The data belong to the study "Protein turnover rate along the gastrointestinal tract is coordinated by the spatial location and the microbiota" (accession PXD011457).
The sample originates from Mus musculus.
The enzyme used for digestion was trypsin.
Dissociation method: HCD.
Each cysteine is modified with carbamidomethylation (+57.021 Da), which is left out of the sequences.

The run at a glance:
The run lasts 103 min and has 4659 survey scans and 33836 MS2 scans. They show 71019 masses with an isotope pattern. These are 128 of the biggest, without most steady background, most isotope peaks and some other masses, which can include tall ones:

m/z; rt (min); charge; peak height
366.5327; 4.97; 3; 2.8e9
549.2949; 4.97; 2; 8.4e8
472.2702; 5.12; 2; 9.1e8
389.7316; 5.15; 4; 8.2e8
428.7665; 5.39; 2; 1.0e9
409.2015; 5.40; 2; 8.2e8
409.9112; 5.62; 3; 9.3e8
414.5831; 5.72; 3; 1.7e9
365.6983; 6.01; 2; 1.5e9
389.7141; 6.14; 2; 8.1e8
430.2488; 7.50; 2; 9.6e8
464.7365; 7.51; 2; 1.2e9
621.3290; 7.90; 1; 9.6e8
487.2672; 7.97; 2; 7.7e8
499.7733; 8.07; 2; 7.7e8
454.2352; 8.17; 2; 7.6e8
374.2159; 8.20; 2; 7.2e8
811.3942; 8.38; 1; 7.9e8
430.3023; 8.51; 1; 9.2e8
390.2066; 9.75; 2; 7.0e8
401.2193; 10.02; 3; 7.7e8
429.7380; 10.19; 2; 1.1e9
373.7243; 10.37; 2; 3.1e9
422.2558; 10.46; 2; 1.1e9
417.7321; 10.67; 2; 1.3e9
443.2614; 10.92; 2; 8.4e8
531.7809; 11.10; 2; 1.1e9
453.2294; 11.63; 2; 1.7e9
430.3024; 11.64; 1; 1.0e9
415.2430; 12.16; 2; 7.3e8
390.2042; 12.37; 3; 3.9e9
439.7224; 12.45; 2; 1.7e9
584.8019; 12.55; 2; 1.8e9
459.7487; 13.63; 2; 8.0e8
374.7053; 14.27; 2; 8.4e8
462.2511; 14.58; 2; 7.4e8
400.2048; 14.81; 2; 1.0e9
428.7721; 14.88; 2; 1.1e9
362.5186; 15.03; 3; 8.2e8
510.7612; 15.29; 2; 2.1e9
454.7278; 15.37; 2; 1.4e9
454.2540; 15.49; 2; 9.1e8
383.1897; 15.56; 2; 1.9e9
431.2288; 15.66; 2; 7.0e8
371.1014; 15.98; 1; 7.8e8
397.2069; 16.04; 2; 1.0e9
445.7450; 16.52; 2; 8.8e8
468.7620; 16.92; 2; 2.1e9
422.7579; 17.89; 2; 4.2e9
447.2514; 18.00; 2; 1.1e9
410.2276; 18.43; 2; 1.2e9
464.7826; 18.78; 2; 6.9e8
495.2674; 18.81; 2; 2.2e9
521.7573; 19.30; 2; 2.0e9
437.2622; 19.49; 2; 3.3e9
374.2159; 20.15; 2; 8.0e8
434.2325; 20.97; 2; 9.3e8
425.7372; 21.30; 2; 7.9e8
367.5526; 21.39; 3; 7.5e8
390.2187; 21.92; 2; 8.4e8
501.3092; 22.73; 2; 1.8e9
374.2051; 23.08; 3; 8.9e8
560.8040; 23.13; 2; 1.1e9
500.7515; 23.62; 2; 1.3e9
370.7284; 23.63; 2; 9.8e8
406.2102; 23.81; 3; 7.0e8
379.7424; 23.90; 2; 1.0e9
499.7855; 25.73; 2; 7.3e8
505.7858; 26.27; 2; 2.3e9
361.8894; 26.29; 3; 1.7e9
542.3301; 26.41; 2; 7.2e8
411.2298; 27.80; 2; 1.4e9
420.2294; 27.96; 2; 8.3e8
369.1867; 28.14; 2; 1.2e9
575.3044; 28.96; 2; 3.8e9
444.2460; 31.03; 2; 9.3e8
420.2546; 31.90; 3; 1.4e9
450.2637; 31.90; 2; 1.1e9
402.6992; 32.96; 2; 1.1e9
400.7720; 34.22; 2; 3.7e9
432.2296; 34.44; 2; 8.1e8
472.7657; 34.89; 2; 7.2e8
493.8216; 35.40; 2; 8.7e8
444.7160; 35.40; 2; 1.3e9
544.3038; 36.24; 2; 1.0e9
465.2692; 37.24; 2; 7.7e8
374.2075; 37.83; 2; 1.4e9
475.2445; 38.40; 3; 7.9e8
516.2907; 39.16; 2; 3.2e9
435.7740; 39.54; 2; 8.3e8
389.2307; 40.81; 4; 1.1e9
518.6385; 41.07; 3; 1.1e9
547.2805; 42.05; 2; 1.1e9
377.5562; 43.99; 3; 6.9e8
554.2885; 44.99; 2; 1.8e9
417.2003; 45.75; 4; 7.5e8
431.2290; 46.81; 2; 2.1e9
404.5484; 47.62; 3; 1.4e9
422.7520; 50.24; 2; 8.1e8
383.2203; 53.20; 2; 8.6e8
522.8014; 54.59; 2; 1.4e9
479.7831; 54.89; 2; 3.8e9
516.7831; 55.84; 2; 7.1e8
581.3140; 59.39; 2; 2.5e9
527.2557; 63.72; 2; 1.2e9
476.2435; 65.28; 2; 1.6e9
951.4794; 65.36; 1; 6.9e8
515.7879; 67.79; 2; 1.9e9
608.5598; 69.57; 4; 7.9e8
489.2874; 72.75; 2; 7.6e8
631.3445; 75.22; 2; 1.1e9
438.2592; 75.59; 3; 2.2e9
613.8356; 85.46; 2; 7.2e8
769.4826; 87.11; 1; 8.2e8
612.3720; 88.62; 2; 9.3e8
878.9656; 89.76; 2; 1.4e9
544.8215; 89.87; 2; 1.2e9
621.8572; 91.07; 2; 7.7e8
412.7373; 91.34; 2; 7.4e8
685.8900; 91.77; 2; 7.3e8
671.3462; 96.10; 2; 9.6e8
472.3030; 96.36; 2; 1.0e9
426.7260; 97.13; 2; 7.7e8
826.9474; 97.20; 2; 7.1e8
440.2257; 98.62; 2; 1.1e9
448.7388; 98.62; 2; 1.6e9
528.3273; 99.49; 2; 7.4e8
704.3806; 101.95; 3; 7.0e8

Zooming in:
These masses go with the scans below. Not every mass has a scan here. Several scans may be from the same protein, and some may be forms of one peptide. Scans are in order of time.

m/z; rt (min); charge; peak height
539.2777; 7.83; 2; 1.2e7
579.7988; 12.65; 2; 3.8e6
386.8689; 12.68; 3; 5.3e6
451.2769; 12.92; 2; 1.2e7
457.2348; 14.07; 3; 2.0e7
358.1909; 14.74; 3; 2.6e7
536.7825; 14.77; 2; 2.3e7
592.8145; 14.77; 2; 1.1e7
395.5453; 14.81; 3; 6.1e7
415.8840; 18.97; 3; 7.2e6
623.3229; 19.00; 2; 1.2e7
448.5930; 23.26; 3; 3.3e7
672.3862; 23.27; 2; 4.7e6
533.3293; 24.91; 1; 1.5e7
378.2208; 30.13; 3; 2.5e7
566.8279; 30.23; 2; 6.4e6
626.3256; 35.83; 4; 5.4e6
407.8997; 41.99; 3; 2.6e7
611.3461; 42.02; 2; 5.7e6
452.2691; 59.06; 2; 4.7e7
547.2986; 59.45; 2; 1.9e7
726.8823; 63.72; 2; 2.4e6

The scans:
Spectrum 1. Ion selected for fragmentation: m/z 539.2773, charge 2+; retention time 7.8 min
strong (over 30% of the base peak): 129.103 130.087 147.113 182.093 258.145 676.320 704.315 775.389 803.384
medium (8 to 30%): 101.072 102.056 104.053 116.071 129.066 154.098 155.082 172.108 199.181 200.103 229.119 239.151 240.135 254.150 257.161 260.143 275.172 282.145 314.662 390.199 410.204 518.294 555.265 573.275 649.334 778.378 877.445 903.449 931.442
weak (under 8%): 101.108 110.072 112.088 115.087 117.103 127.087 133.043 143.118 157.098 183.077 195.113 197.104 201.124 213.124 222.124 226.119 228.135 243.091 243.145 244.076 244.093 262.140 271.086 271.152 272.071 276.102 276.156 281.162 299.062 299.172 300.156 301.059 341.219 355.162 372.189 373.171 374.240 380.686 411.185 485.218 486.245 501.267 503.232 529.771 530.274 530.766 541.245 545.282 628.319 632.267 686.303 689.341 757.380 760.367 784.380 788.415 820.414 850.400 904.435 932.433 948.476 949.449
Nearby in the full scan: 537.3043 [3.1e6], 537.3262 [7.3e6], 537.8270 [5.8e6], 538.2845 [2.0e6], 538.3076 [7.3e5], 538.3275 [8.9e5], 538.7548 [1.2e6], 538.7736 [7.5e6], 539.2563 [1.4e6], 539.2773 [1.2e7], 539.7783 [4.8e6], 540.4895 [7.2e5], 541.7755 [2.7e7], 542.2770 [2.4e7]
Matches:
#1 GGRGSASMVQK | very likely
Peak assignments: 101.072 is immonium Q | 101.108 is immonium K | 104.053 is immonium M | 112.088 is immonium R-17 | 129.103 is y1-18 | 130.087 is y1-17 | 147.113 is y1 | 257.161 is y2-18 | 258.145 is y2-17 | 271.152 is b3 | 275.172 is y2 | 374.240 is y3 | 486.245 is b6 | 530.274 is parent-18^2 | 530.766 is parent-17^2 | 545.282 is a7 | 555.265 is b7-18 | 573.275 is b7 | 676.320 is a8 | 686.303 is b8-18 | 704.315 is b8 | 775.389 is a9 | 803.384 is b9 | 903.449 is a10 | 931.442 is b10
Probably co-isolated: QAVEMKNEK [z=2] - 200.103 is b2 | 276.156 is y2 | 299.172 is b3 | 390.199 is y3 | 518.294 is y4 | 649.334 is y5 | 778.378 is y6 | 877.445 is y7

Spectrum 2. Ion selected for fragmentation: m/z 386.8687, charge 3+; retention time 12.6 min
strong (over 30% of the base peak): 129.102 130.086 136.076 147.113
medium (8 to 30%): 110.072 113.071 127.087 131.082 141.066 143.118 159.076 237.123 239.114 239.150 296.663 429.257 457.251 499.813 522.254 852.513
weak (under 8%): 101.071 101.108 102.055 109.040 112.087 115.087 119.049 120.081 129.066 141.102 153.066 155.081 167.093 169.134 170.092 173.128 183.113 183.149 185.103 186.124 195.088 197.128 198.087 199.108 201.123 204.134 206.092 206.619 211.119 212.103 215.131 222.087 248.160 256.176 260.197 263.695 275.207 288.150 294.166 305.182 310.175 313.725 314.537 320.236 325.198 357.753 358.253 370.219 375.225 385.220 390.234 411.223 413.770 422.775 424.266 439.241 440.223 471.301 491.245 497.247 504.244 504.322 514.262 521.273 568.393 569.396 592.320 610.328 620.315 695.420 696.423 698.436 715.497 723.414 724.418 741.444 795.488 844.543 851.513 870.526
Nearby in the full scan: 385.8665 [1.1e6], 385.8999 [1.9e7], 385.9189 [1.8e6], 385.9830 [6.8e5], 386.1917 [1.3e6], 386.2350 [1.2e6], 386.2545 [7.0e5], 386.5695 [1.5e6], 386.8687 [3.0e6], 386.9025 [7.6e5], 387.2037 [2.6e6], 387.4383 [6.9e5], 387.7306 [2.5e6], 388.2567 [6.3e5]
Matches:
#1 VRNSYQTYK | near certain
Peak assignments: 101.071 is immonium Q | 101.108 is immonium K | 112.087 is immonium R-17 | 120.081 is b2-17^2 | 129.102 is y1-18 | 130.086 is y1-17 | 136.076 is immonium Y | 147.113 is y1 | 239.150 is b2-17 | 256.176 is b2 | 310.175 is y2 | 370.219 is b3 | 411.223 is y3 | 429.257 is a4 | 439.241 is b4-18 | 440.223 is b4-17 | 457.251 is b4 | 521.273 is y4-18 | 522.254 is y4-17 | 592.320 is a5 | 620.315 is b5

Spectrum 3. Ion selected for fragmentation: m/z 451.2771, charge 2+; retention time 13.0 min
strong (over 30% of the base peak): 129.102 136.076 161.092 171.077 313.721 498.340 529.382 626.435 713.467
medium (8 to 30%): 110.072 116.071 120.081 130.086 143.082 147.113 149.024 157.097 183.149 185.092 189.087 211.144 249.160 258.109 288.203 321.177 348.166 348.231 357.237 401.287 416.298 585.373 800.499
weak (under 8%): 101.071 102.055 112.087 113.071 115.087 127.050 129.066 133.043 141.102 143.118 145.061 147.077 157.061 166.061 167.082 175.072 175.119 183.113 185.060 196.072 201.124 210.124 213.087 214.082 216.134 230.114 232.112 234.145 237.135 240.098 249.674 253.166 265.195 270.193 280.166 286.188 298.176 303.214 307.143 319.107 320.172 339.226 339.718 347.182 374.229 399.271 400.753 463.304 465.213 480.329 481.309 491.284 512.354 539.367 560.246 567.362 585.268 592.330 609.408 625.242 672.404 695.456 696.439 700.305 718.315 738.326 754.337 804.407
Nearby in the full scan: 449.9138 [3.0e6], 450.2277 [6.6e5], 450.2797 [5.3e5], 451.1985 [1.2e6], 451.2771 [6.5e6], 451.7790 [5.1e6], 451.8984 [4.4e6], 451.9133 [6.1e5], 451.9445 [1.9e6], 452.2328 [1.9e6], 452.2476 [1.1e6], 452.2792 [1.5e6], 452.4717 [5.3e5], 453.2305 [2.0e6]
Matches:
#1 TSSPLLRK | near certain
Peak assignments: 112.087 is immonium R-17 | 129.102 is y1-18 | 130.086 is y1-17 | 147.077 is internal SS-28 | 147.113 is y1 | 157.061 is internal SS-18 | 157.097 is internal SP-28 | 161.092 is a2 | 167.082 is internal SP-18 | 171.077 is b2-18 | 175.072 is internal SS | 183.149 is internal PL-28 | 185.092 is internal SP | 189.087 is b2 | 211.144 is internal PL | 258.109 is b3-18 | 265.195 is y4^2 | 270.193 is internal LR | 280.166 is internal SPL-18 | 286.188 is y2-17 | 298.176 is internal SPL | 303.214 is y2 | 313.721 is y5^2 | 348.231 is y6-18^2 | 357.237 is y6^2 | 399.271 is y3-17 | 400.753 is y7^2 | 416.298 is y3 | 480.329 is internal PLLR | 512.354 is y4-17 | 529.382 is y4 | 609.408 is y5-17 | 626.435 is y5 | 695.456 is y6-18 | 696.439 is y6-17 | 713.467 is y6 | 800.499 is y7

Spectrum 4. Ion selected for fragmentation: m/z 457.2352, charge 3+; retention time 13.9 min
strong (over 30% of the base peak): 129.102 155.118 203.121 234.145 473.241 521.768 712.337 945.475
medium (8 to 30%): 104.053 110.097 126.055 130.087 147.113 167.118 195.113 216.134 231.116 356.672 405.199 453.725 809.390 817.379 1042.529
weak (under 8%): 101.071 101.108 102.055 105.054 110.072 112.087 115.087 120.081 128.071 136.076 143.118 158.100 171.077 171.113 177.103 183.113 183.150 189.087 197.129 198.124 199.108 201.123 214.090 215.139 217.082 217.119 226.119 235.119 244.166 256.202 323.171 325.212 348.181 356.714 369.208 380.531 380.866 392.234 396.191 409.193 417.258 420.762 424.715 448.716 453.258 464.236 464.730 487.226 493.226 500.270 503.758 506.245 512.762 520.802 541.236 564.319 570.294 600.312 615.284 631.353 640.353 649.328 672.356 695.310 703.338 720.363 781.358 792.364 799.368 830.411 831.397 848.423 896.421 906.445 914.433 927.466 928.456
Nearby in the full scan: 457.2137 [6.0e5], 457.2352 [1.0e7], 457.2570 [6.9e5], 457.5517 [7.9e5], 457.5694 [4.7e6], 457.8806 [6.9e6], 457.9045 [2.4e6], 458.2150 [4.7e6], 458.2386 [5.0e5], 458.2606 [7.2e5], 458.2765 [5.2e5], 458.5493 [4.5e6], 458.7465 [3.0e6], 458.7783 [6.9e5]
Matches:
#1 VMPPPQARGSDSK | near certain
Peak assignments: 101.071 is immonium Q | 101.108 is immonium K | 104.053 is immonium M | 112.087 is immonium R-17 | 129.102 is y1-18 | 130.087 is y1-17 | 147.113 is y1 | 167.118 is internal PP-28 | 195.113 is internal PP | 198.124 is internal PQ-28 | 203.121 is a2 | 216.134 is y2-18 | 217.119 is y2-17 | 226.119 is internal PQ | 231.116 is b2 | 234.145 is y2 | 323.171 is internal PPQ | 348.181 is y10^3 | 380.531 is y11^3 | 380.866 is y11^3+i | 424.715 is y8^2 | 453.258 is internal PQAR | 464.236 is y9-18^2 | 464.730 is y9-17^2 | 473.241 is y9^2 | 493.226 is y5 | 512.762 is y10-18^2 | 521.768 is y10^2 | 570.294 is y11^2 | 649.328 is y6 | 703.338 is y7-17 | 720.363 is y7 | 830.411 is y8-18 | 831.397 is y8-17 | 848.423 is y8 | 927.466 is y9-18 | 928.456 is y9-17 | 945.475 is y9 | 1042.529 is y10

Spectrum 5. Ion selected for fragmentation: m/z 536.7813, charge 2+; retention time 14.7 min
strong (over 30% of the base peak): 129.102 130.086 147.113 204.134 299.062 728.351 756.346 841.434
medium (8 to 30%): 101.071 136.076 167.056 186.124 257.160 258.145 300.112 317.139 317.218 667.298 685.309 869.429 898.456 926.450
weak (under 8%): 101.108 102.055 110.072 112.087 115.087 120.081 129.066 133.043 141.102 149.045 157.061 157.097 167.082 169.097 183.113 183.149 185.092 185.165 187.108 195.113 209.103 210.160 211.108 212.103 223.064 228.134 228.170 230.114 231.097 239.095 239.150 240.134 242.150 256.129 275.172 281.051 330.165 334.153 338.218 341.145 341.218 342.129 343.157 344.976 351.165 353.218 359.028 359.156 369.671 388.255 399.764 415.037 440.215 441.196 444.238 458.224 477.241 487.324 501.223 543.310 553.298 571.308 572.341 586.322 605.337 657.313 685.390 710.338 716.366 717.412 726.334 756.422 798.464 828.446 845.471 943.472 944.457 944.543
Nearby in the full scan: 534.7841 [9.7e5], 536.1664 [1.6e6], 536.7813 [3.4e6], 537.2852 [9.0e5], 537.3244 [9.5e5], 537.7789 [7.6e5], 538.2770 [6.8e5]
Matches:
#1 CRPSPSALGK | near certain
Peak assignments: 101.108 is immonium K | 112.087 is immonium R-17 | 129.102 is y1-18 | 130.086 is y1-17 | 133.043 is a1 | 147.113 is y1 | 186.124 is y2-18 | 187.108 is y2-17 | 204.134 is y2 | 242.150 is internal ALG | 256.129 is internal PSA | 300.112 is b2-17 | 317.139 is b2 | 317.218 is y3 | 334.153 is b6-18^2 | 343.157 is b6^2 | 369.671 is b7-18^2 | 388.255 is y4 | 440.215 is internal PSPSA | 501.223 is b4 | 553.298 is internal PSPSAL | 572.341 is y6 | 657.313 is a6 | 667.298 is b6-18 | 685.309 is b6 | 728.351 is a7 | 756.346 is b7 | 756.422 is y8 | 841.434 is a8 | 869.429 is b8 | 898.456 is a9 | 926.450 is b9

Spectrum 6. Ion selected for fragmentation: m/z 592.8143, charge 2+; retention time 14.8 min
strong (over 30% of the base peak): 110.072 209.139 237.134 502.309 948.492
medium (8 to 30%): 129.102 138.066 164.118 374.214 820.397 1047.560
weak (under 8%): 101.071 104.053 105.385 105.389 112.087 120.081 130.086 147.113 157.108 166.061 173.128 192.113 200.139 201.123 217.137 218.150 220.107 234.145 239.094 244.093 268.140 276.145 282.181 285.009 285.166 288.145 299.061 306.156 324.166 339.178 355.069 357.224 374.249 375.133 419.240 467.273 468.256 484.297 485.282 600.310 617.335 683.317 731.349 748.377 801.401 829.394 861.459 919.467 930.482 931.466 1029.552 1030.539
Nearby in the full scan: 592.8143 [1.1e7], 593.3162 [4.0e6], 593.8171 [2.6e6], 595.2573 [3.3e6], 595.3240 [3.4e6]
Matches:
#1 HVSLMDQRAK | near certain
Peak assignments: 101.071 is immonium Q | 104.053 is immonium M | 110.072 is immonium H | 112.087 is immonium R-17 | 129.102 is y1-18 | 130.086 is y1-17 | 147.113 is y1 | 200.139 is y2-18 | 201.123 is y2-17 | 209.139 is a2 | 218.150 is y2 | 237.134 is b2 | 244.093 is internal DQ | 285.166 is internal QR | 306.156 is b3-18 | 324.166 is b3 | 357.224 is y3-17 | 374.249 is y3 | 375.133 is internal MDQ | 419.240 is b4-18 | 484.297 is y4-18 | 485.282 is y4-17 | 502.309 is y4 | 600.310 is y5-17 | 617.335 is y5 | 683.317 is b6 | 731.349 is y6-17 | 748.377 is y6 | 861.459 is y7 | 930.482 is y8-18 | 931.466 is y8-17 | 948.492 is y8 | 1029.552 is y9-18 | 1030.539 is y9-17 | 1047.560 is y9

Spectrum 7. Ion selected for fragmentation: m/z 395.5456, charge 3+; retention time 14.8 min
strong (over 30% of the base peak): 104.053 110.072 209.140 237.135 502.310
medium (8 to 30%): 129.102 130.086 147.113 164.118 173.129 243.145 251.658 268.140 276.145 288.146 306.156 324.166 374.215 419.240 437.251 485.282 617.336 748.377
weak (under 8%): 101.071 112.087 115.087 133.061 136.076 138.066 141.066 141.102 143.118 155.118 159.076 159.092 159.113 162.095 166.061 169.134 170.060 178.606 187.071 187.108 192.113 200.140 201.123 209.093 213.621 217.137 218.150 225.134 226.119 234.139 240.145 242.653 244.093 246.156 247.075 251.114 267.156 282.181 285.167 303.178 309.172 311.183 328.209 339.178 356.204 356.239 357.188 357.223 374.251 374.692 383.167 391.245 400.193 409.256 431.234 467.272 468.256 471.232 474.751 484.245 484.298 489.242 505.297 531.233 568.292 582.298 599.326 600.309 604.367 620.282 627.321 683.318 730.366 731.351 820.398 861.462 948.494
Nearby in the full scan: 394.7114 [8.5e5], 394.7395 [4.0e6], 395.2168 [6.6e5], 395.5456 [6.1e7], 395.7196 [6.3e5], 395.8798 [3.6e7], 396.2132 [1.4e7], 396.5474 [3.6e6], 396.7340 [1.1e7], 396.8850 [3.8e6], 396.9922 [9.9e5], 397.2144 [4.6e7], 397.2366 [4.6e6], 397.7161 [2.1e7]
The same neutral mass as scan 6, in a different charge state and at about the same time. Shared peaks include that scan's y1, y2, y3, y4, y5, y6, y7 and y8.
Matches:
#1 HVSLMDQRAK | near certain
Peak assignments: 101.071 is immonium Q | 104.053 is immonium M | 110.072 is immonium H | 112.087 is immonium R-17 | 129.102 is y1-18 | 130.086 is y1-17 | 147.113 is y1 | 159.113 is internal VS-28 | 187.108 is internal VS | 200.140 is y2-18 | 201.123 is y2-17 | 209.140 is a2 | 218.150 is y2 | 237.135 is b2 | 243.145 is y4-17^2 | 244.093 is internal DQ | 247.075 is internal MD | 251.658 is y4^2 | 285.167 is internal QR | 306.156 is b3-18 | 309.172 is y5^2 | 324.166 is b3 | 356.204 is internal QRA | 356.239 is y3-18 | 357.223 is y3-17 | 374.251 is y3 | 374.692 is y6^2 | 400.193 is internal DQR | 409.256 is a4 | 419.240 is b4-18 | 431.234 is y7^2 | 437.251 is b4 | 471.232 is internal DQRA | 474.751 is y8^2 | 484.245 is b8^2 | 484.298 is y4-18 | 485.282 is y4-17 | 502.310 is y4 | 531.233 is internal MDQR | 568.292 is b5 | 599.326 is y5-18 | 600.309 is y5-17 | 617.336 is y5 | 683.318 is b6 | 730.366 is y6-18 | 731.351 is y6-17 | 748.377 is y6 | 861.462 is y7 | 948.494 is y8

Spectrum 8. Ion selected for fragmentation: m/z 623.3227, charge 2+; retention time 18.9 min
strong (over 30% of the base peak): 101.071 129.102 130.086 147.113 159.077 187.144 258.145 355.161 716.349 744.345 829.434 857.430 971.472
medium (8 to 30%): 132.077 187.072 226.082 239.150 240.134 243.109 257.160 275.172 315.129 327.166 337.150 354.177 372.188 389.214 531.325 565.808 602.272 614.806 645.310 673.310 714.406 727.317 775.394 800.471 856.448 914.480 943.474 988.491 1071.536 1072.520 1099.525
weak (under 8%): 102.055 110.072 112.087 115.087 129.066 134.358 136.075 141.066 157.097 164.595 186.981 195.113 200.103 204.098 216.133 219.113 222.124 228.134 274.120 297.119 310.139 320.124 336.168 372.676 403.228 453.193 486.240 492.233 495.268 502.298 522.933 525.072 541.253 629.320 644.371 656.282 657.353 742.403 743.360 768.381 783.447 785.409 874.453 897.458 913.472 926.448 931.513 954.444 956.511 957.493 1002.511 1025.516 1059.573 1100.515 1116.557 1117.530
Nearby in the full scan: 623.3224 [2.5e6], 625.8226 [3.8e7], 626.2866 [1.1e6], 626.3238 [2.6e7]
Matches:
#1 DAQMRAAINQK | near certain
Peak assignments: 101.071 is immonium Q | 112.087 is immonium R-17 | 129.102 is y1-18 | 130.086 is y1-17 | 147.113 is y1 | 159.077 is a2 | 187.072 is b2 | 200.103 is internal AQ | 228.134 is internal IN | 243.109 is internal NQ | 257.160 is y2-18 | 258.145 is y2-17 | 275.172 is y2 | 297.119 is b3-18 | 315.129 is b3 | 372.188 is y3-17 | 372.676 is b7^2 | 389.214 is y3 | 486.240 is b9^2 | 502.298 is y4 | 565.808 is y10^2 | 602.272 is b5 | 614.806 is parent-17^2 | 644.371 is y6 | 645.310 is a6 | 656.282 is b6-17 | 673.310 is b6 | 716.349 is a7 | 727.317 is b7-17 | 744.345 is b7 | 783.447 is y7-17 | 800.471 is y7 | 829.434 is a8 | 857.430 is b8 | 914.480 is y8-17 | 931.513 is y8 | 943.474 is a9 | 954.444 is b9-17 | 971.472 is b9 | 1059.573 is y9 | 1071.536 is a10 | 1099.525 is b10

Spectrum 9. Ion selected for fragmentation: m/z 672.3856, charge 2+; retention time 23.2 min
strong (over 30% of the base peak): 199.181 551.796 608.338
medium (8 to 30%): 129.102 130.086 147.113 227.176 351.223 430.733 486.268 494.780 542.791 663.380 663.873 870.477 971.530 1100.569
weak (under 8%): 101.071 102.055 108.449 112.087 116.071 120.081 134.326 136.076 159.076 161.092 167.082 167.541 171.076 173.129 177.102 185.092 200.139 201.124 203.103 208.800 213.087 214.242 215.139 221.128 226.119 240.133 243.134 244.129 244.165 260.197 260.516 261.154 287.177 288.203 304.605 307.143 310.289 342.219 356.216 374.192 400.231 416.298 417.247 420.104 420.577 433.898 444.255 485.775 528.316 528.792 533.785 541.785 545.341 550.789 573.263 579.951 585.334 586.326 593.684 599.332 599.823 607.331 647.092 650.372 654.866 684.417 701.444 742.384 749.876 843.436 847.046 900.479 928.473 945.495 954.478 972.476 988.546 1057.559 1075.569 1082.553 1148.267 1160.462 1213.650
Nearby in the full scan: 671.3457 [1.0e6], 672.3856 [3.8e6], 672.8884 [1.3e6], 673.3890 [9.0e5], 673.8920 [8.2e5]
Matches:
#1 LIETGERERLK | near certain
Peak assignments: 102.055 is immonium E | 112.087 is immonium R-17 | 129.102 is y1-18 | 130.086 is y1-17 | 147.113 is y1 | 159.076 is internal TG | 199.181 is a2 | 215.139 is internal IE-28 | 227.176 is b2 | 243.134 is internal IE | 260.197 is y2 | 342.219 is y5-18^2 | 351.223 is y5^2 | 356.216 is b3 | 416.298 is y3 | 444.255 is y7^2 | 485.775 is y8-18^2 | 486.268 is y8-17^2 | 494.780 is y8^2 | 528.316 is y4-17 | 533.785 is b9-18^2 | 542.791 is b9^2 | 545.341 is y4 | 550.789 is y9-17^2 | 599.332 is b10^2 | 607.331 is y10-17^2 | 663.380 is parent-18^2 | 663.873 is parent-17^2 | 684.417 is y5-17 | 701.444 is y5 | 870.477 is y7-17 | 900.479 is a8 | 928.473 is b8 | 971.530 is y8-17 | 988.546 is y8 | 1100.569 is y9-17 | 1213.650 is y10-17

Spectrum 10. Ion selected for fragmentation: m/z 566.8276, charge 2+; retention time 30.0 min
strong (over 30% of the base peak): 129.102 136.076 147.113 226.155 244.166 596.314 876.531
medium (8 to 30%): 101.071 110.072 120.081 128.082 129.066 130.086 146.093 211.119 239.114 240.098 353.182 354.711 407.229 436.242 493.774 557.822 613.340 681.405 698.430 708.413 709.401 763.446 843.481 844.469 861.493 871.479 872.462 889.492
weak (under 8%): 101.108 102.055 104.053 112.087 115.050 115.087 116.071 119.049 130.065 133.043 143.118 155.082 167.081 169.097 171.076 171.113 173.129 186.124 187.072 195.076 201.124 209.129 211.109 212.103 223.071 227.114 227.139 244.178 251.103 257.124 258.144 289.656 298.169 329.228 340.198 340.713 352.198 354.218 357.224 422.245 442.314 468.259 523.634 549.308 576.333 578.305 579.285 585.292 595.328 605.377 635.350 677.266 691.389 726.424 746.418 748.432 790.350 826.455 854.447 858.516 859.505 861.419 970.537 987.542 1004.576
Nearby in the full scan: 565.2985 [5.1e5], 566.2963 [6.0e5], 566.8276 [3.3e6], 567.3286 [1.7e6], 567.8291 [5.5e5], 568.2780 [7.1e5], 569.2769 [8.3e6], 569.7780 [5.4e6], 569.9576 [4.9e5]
Matches:
#1 QQLSRIYPK | near certain
Peak assignments: 101.071 is a1 | 101.108 is immonium K | 112.087 is immonium R-17 | 129.102 is y1-18 | 130.086 is y1-17 | 136.076 is immonium Y | 147.113 is y1 | 173.129 is internal LS-28 | 201.124 is internal LS | 226.155 is y2-18 | 227.139 is y2-17 | 239.114 is b2-18 | 240.098 is b2-17 | 244.166 is y2 | 257.124 is b2 | 298.169 is b5-18^2 | 352.198 is b3-18 | 353.182 is b3-17 | 354.711 is b6-18^2 | 357.224 is internal LSR | 407.229 is y3 | 436.242 is b7-18^2 | 493.774 is b8^2 | 557.822 is parent-18^2 | 595.328 is b5-18 | 596.314 is b5-17 | 613.340 is b5 | 698.430 is a6 | 708.413 is b6-18 | 709.401 is b6-17 | 726.424 is b6 | 746.418 is y6-17 | 763.446 is y6 | 858.516 is y7-18 | 859.505 is y7-17 | 861.493 is a7 | 871.479 is b7-18 | 872.462 is b7-17 | 876.531 is y7 | 889.492 is b7

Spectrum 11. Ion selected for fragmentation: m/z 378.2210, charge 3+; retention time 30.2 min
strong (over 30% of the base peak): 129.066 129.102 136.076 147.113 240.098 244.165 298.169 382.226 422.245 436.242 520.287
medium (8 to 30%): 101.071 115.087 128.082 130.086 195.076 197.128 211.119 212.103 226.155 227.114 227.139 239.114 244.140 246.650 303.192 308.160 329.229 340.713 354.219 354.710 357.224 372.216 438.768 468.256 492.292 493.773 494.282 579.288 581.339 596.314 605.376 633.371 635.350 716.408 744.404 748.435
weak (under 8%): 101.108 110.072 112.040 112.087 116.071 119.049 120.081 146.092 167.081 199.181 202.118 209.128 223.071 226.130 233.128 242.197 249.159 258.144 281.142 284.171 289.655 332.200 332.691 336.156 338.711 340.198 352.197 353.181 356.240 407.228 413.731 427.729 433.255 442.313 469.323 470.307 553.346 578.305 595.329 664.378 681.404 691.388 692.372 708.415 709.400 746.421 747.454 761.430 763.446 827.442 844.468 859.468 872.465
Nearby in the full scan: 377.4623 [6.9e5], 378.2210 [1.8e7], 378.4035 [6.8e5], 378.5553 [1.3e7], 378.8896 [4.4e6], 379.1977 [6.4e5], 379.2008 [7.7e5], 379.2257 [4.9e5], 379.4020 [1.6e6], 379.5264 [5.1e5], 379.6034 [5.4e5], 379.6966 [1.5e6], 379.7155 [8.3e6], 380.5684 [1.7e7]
Same neutral mass as scan 10, at another charge and at about the same time. The peaks in common include scan 10's b8^2, y1, y2, y3 and y6.
Matches:
#1 QQLSRIYPK | near certain
Peak assignments: 101.071 is a1 | 101.108 is immonium K | 112.087 is immonium R-17 | 129.102 is y1-18 | 130.086 is y1-17 | 136.076 is immonium Y | 147.113 is y1 | 226.130 is internal SR-18 | 226.155 is y2-18 | 227.139 is y2-17 | 239.114 is b2-18 | 240.098 is b2-17 | 244.140 is internal SR | 244.165 is y2 | 298.169 is b5-18^2 | 338.711 is y5^2 | 352.197 is b3-18 | 353.181 is b3-17 | 354.710 is b6-18^2 | 357.224 is internal LSR | 372.216 is parent-18^3 | 382.226 is y6^2 | 407.228 is y3 | 433.255 is internal RIY | 436.242 is b7-18^2 | 438.768 is y7^2 | 470.307 is internal LSRI | 493.773 is b8^2 | 494.282 is y8-17^2 | 520.287 is internal SRIY | 595.329 is b5-18 | 596.314 is b5-17 | 708.415 is b6-18 | 709.400 is b6-17 | 746.421 is y6-17 | 763.446 is y6 | 872.465 is b7-17

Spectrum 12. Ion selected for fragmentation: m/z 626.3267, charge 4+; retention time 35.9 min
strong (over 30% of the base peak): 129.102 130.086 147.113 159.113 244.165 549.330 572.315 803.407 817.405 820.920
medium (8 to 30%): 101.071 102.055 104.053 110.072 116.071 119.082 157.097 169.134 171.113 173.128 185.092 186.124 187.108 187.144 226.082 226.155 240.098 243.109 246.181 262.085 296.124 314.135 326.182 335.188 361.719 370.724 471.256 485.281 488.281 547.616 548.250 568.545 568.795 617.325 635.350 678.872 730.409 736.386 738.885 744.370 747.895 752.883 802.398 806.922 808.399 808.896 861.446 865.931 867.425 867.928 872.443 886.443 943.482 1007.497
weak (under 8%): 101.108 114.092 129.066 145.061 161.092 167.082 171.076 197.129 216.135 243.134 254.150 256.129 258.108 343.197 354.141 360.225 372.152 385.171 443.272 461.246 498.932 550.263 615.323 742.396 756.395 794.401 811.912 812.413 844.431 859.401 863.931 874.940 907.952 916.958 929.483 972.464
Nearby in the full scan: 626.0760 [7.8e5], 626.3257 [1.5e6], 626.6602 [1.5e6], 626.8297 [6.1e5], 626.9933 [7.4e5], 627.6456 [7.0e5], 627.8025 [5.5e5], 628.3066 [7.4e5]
Matches:
#1 EARSKPVTSRPQSSEMLEQNVK via the M+1 peak | near certain
Peak assignments: 101.071 is immonium Q | 101.108 is immonium K | 102.055 is a1 | 104.053 is immonium M | 129.102 is y1-18 | 130.086 is y1-17 | 147.113 is y1 | 246.181 is y2 | 326.182 is b6-18^2 | 335.188 is b6^2 | 343.197 is y3-17 | 354.141 is internal EQN-18 | 360.225 is y3 | 372.152 is internal EQN | 443.272 is internal ARSK | 471.256 is y4-17 | 488.281 is y4 | 547.616 is b15^3 | 572.315 is b5 | 617.325 is y5 | 730.409 is y6 | 756.395 is b14^2 | 811.912 is b15-18^2 | 812.413 is b15-17^2 | 820.920 is b15^2 | 861.446 is y7 | 867.425 is y15^2 | 867.928 is y15^2+i | 886.443 is b16^2 | 907.952 is y16-18^2 | 916.958 is y16^2 | 1007.497 is b18^2

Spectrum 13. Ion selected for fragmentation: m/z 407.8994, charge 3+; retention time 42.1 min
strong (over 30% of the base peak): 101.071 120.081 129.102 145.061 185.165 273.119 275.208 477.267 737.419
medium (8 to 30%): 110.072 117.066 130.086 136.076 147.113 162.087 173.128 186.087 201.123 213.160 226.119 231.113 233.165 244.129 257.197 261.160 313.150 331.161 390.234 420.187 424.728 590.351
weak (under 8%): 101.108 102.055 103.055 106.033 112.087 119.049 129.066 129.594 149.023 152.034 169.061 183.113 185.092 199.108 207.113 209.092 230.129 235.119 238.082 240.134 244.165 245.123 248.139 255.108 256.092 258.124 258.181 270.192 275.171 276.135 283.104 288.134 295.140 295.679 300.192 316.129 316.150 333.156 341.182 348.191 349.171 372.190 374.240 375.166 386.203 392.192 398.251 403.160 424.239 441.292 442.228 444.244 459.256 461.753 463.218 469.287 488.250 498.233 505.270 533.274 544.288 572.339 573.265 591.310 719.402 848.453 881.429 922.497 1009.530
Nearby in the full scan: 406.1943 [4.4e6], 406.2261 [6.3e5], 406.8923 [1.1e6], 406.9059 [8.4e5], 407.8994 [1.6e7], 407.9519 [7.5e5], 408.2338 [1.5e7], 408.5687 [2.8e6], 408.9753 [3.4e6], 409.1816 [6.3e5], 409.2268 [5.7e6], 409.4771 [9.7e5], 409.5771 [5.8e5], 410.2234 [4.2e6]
Matches:
#1 VISGQFLSDKK | near certain
Peak assignments: 101.071 is immonium Q | 101.108 is immonium K | 117.066 is internal SG-28 | 120.081 is immonium F | 129.102 is y1-18 | 129.594 is y2-17^2 | 130.086 is y1-17 | 145.061 is internal SG | 147.113 is y1 | 173.128 is internal IS-28 | 183.113 is internal IS-18 | 185.165 is a2 | 186.087 is internal GQ | 201.123 is internal IS | 213.160 is b2 | 230.129 is y4-18^2 | 233.165 is internal FL-28 | 244.129 is internal DK | 248.139 is internal QF-28 | 255.108 is internal SGQ-18 | 257.197 is y2-18 | 258.181 is y2-17 | 261.160 is internal FL | 273.119 is internal SGQ | 275.208 is y2 | 276.135 is internal QF | 295.679 is y5^2 | 300.192 is b3 | 313.150 is internal SDK-18 | 316.150 is internal LSD | 331.161 is internal SDK | 333.156 is internal GQF | 348.191 is internal FLS | 386.203 is internal ISGQ | 390.234 is y3 | 420.187 is internal SGQF | 424.239 is y7-18^2 | 424.728 is y7-17^2 | 444.244 is internal LSDK | 459.256 is y4-18 | 461.753 is y8^2 | 463.218 is internal FLSD | 477.267 is y4 | 505.270 is y9^2 | 572.339 is y5-18 | 590.351 is y5 | 719.402 is y6-18 | 737.419 is y6 | 848.453 is y7-17 | 922.497 is y8 | 1009.530 is y9

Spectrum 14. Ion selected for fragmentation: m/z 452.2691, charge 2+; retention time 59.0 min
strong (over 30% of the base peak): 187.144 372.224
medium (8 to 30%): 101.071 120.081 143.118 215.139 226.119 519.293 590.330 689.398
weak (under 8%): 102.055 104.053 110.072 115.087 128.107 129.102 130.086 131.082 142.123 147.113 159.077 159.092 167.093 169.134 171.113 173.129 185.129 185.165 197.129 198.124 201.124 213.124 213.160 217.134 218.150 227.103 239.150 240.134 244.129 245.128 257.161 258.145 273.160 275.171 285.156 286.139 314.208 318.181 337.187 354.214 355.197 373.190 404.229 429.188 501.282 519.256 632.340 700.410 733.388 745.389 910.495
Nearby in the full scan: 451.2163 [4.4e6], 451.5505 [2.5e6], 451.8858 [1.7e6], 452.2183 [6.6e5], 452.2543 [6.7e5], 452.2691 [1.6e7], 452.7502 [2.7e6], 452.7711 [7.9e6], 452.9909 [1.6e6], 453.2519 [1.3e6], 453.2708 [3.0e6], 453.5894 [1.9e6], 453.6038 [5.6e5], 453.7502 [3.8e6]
Matches:
#1 TLVAFPQK | near certain
Peak assignments: 101.071 is immonium Q | 120.081 is immonium F | 129.102 is y1-18 | 130.086 is y1-17 | 143.118 is internal VA-28 | 147.113 is y1 | 171.113 is internal VA | 185.165 is internal LV-28 | 187.144 is a2 | 197.129 is b2-18 | 198.124 is internal PQ-28 | 213.160 is internal LV | 215.139 is b2 | 217.134 is internal FP-28 | 226.119 is internal PQ | 245.128 is internal FP | 257.161 is y2-18 | 258.145 is y2-17 | 275.171 is y2 | 314.208 is b3 | 318.181 is internal VAF | 354.214 is y3-18 | 355.197 is y3-17 | 372.224 is y3 | 373.190 is internal FPQ | 501.282 is y4-18 | 519.293 is y4 | 590.330 is y5 | 689.398 is y6

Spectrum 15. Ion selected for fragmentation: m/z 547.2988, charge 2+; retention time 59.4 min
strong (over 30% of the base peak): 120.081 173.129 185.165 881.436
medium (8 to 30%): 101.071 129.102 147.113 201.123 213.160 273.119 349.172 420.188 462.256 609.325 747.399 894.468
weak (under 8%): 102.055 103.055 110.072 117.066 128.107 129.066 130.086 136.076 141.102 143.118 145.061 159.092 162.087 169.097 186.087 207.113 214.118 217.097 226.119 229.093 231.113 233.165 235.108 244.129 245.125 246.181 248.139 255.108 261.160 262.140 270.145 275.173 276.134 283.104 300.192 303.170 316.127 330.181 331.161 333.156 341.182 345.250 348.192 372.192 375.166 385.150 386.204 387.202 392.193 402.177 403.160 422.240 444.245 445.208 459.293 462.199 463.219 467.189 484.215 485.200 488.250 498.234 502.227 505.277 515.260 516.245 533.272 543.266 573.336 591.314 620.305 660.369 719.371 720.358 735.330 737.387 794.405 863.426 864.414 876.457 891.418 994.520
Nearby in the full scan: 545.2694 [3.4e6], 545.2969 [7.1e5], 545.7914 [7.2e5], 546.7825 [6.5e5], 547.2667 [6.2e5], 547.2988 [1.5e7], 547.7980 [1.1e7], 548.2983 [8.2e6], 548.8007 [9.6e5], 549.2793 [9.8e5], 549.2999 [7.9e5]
Compared with scan 13, this peptide measures about 128.09 Da lighter. The peaks in common include scan 13's b2, b3 and y1. Moved by the same mass: that scan's y3 to 262.140 (y2 here), y4 to 349.172 (y3 here), y5 to 462.256 (y4 here), y6 to 609.325 (y5 here), y8 to 794.405 (y7 here).
Matches:
#1 VISGQFLSDK | near certain
Peak assignments: 101.071 is immonium Q | 117.066 is internal SG-28 | 120.081 is immonium F | 129.102 is y1-18 | 130.086 is y1-17 | 145.061 is internal SG | 147.113 is y1 | 185.165 is a2 | 186.087 is internal GQ | 213.160 is b2 | 233.165 is internal FL-28 | 244.129 is y2-18 | 248.139 is internal QF-28 | 255.108 is internal SGQ-18 | 261.160 is internal FL | 262.140 is y2 | 273.119 is internal SGQ | 276.134 is internal QF | 300.192 is b3 | 331.161 is y3-18 | 333.156 is internal GQF | 349.172 is y3 | 386.204 is internal ISGQ | 420.188 is internal SGQF | 444.245 is y4-18 | 462.256 is y4 | 463.219 is internal FLSD | 591.314 is y5-18 | 609.325 is y5 | 719.371 is y6-18 | 720.358 is y6-17 | 737.387 is y6 | 794.405 is y7 | 863.426 is y8-18 | 864.414 is y8-17 | 881.436 is y8 | 994.520 is y9
Probably co-isolated: SLFSSNGGVVK [z=2] - 201.123 is b2 | 246.181 is y2 | 345.250 is y3 | 348.192 is b3 | 459.293 is y5 | 573.336 is y6 | 660.369 is y7 | 747.399 is y8 | 894.468 is y9

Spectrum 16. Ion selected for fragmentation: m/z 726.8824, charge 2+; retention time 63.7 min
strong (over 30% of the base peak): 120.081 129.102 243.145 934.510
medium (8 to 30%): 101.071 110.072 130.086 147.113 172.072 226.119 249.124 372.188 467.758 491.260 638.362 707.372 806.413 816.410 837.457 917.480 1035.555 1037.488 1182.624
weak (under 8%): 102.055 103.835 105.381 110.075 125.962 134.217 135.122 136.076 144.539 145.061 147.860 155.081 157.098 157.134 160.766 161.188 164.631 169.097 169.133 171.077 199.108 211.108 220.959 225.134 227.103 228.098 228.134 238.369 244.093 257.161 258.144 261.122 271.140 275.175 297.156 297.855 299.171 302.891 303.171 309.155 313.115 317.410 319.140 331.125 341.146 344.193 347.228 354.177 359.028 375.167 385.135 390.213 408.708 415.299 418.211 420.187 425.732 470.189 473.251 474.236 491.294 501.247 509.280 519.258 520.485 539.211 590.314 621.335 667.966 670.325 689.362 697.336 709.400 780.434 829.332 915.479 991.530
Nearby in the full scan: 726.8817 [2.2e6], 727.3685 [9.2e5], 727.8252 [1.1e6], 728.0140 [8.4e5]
Matches:
#1 GGGVFTPGAAFSRTK | near certain
Peak assignments: 120.081 is immonium F | 129.102 is y1-18 | 130.086 is y1-17 | 147.113 is y1 | 155.081 is internal PG | 157.098 is internal GV | 172.072 is b3 | 199.108 is internal TP | 226.119 is internal PGA | 243.145 is a4 | 249.124 is internal FT | 271.140 is b4 | 297.156 is internal PGAA | 390.213 is a5 | 418.211 is b5 | 467.758 is y9^2 | 491.260 is a6 | 491.294 is y4 | 501.247 is b6-18 | 509.280 is y10-18^2 | 519.258 is b6 | 621.335 is y5-17 | 638.362 is y5 | 689.362 is y14-18^2 | 709.400 is y6 | 780.434 is y7 | 837.457 is y8 | 917.480 is y9-17 | 934.510 is y9 | 1035.555 is y10 | 1182.624 is y11

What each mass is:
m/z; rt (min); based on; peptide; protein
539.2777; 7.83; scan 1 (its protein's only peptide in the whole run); GGRGSASMVQK; Czib (rests on one peptide)
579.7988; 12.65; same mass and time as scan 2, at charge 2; VRNSYQTYK; Ttc39a
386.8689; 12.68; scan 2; VRNSYQTYK; Ttc39a
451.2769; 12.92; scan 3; TSSPLLRK; Ndufv3
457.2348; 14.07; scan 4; VMPPPQARGSDSK; Ndufv3
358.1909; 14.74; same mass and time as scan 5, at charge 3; CRPSPSALGK; Plcb3
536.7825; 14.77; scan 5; CRPSPSALGK; Plcb3
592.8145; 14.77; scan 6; HVSLMDQRAK; Plcb3
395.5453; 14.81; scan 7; HVSLMDQRAK; Plcb3
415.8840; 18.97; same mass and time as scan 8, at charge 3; DAQMRAAINQK; Eny2
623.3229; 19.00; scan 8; DAQMRAAINQK; Eny2
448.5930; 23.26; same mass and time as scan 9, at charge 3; LIETGERERLK; Eny2
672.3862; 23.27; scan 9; LIETGERERLK; Eny2
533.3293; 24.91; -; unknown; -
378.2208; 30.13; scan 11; QQLSRIYPK; Plcb3
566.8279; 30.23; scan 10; QQLSRIYPK; Plcb3
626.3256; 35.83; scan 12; EARSKPVTSRPQSSEMLEQNVK via the M+1 peak; Ndufv3
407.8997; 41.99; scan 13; VISGQFLSDKK; Plcb3
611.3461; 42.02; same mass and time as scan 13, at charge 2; VISGQFLSDKK; Plcb3
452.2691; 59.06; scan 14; TLVAFPQK; Ndufv3
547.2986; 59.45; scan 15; VISGQFLSDK; Plcb3
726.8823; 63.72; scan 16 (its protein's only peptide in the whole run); GGGVFTPGAAFSRTK; Sccpdh (rests on one peptide)

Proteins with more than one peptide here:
- Scans 3, 4, 12 and 14: 4 peptides of NADH:ubiquinone oxidoreductase core subunit V3 (Ndufv3, Q3U422). These scans cover residues 120-140, 241-262 and 342-349 of its 468 residues.
- Scans 5, 6, 7, 10, 11, 13 and 15: 5 peptides of 1-phosphatidylinositol 4,5-bisphosphate phosphodiesterase beta-3 (Plcb3, P51432). These scans cover residues 643-651, 733-743, 866-875 and 1006-1015 of its 1234 residues.
- Scans 8 and 9: 2 peptides of Transcription and mRNA export factor ENY2 (Eny2, Q9JIX0). These scans cover residues 9-30 of its 101 residues.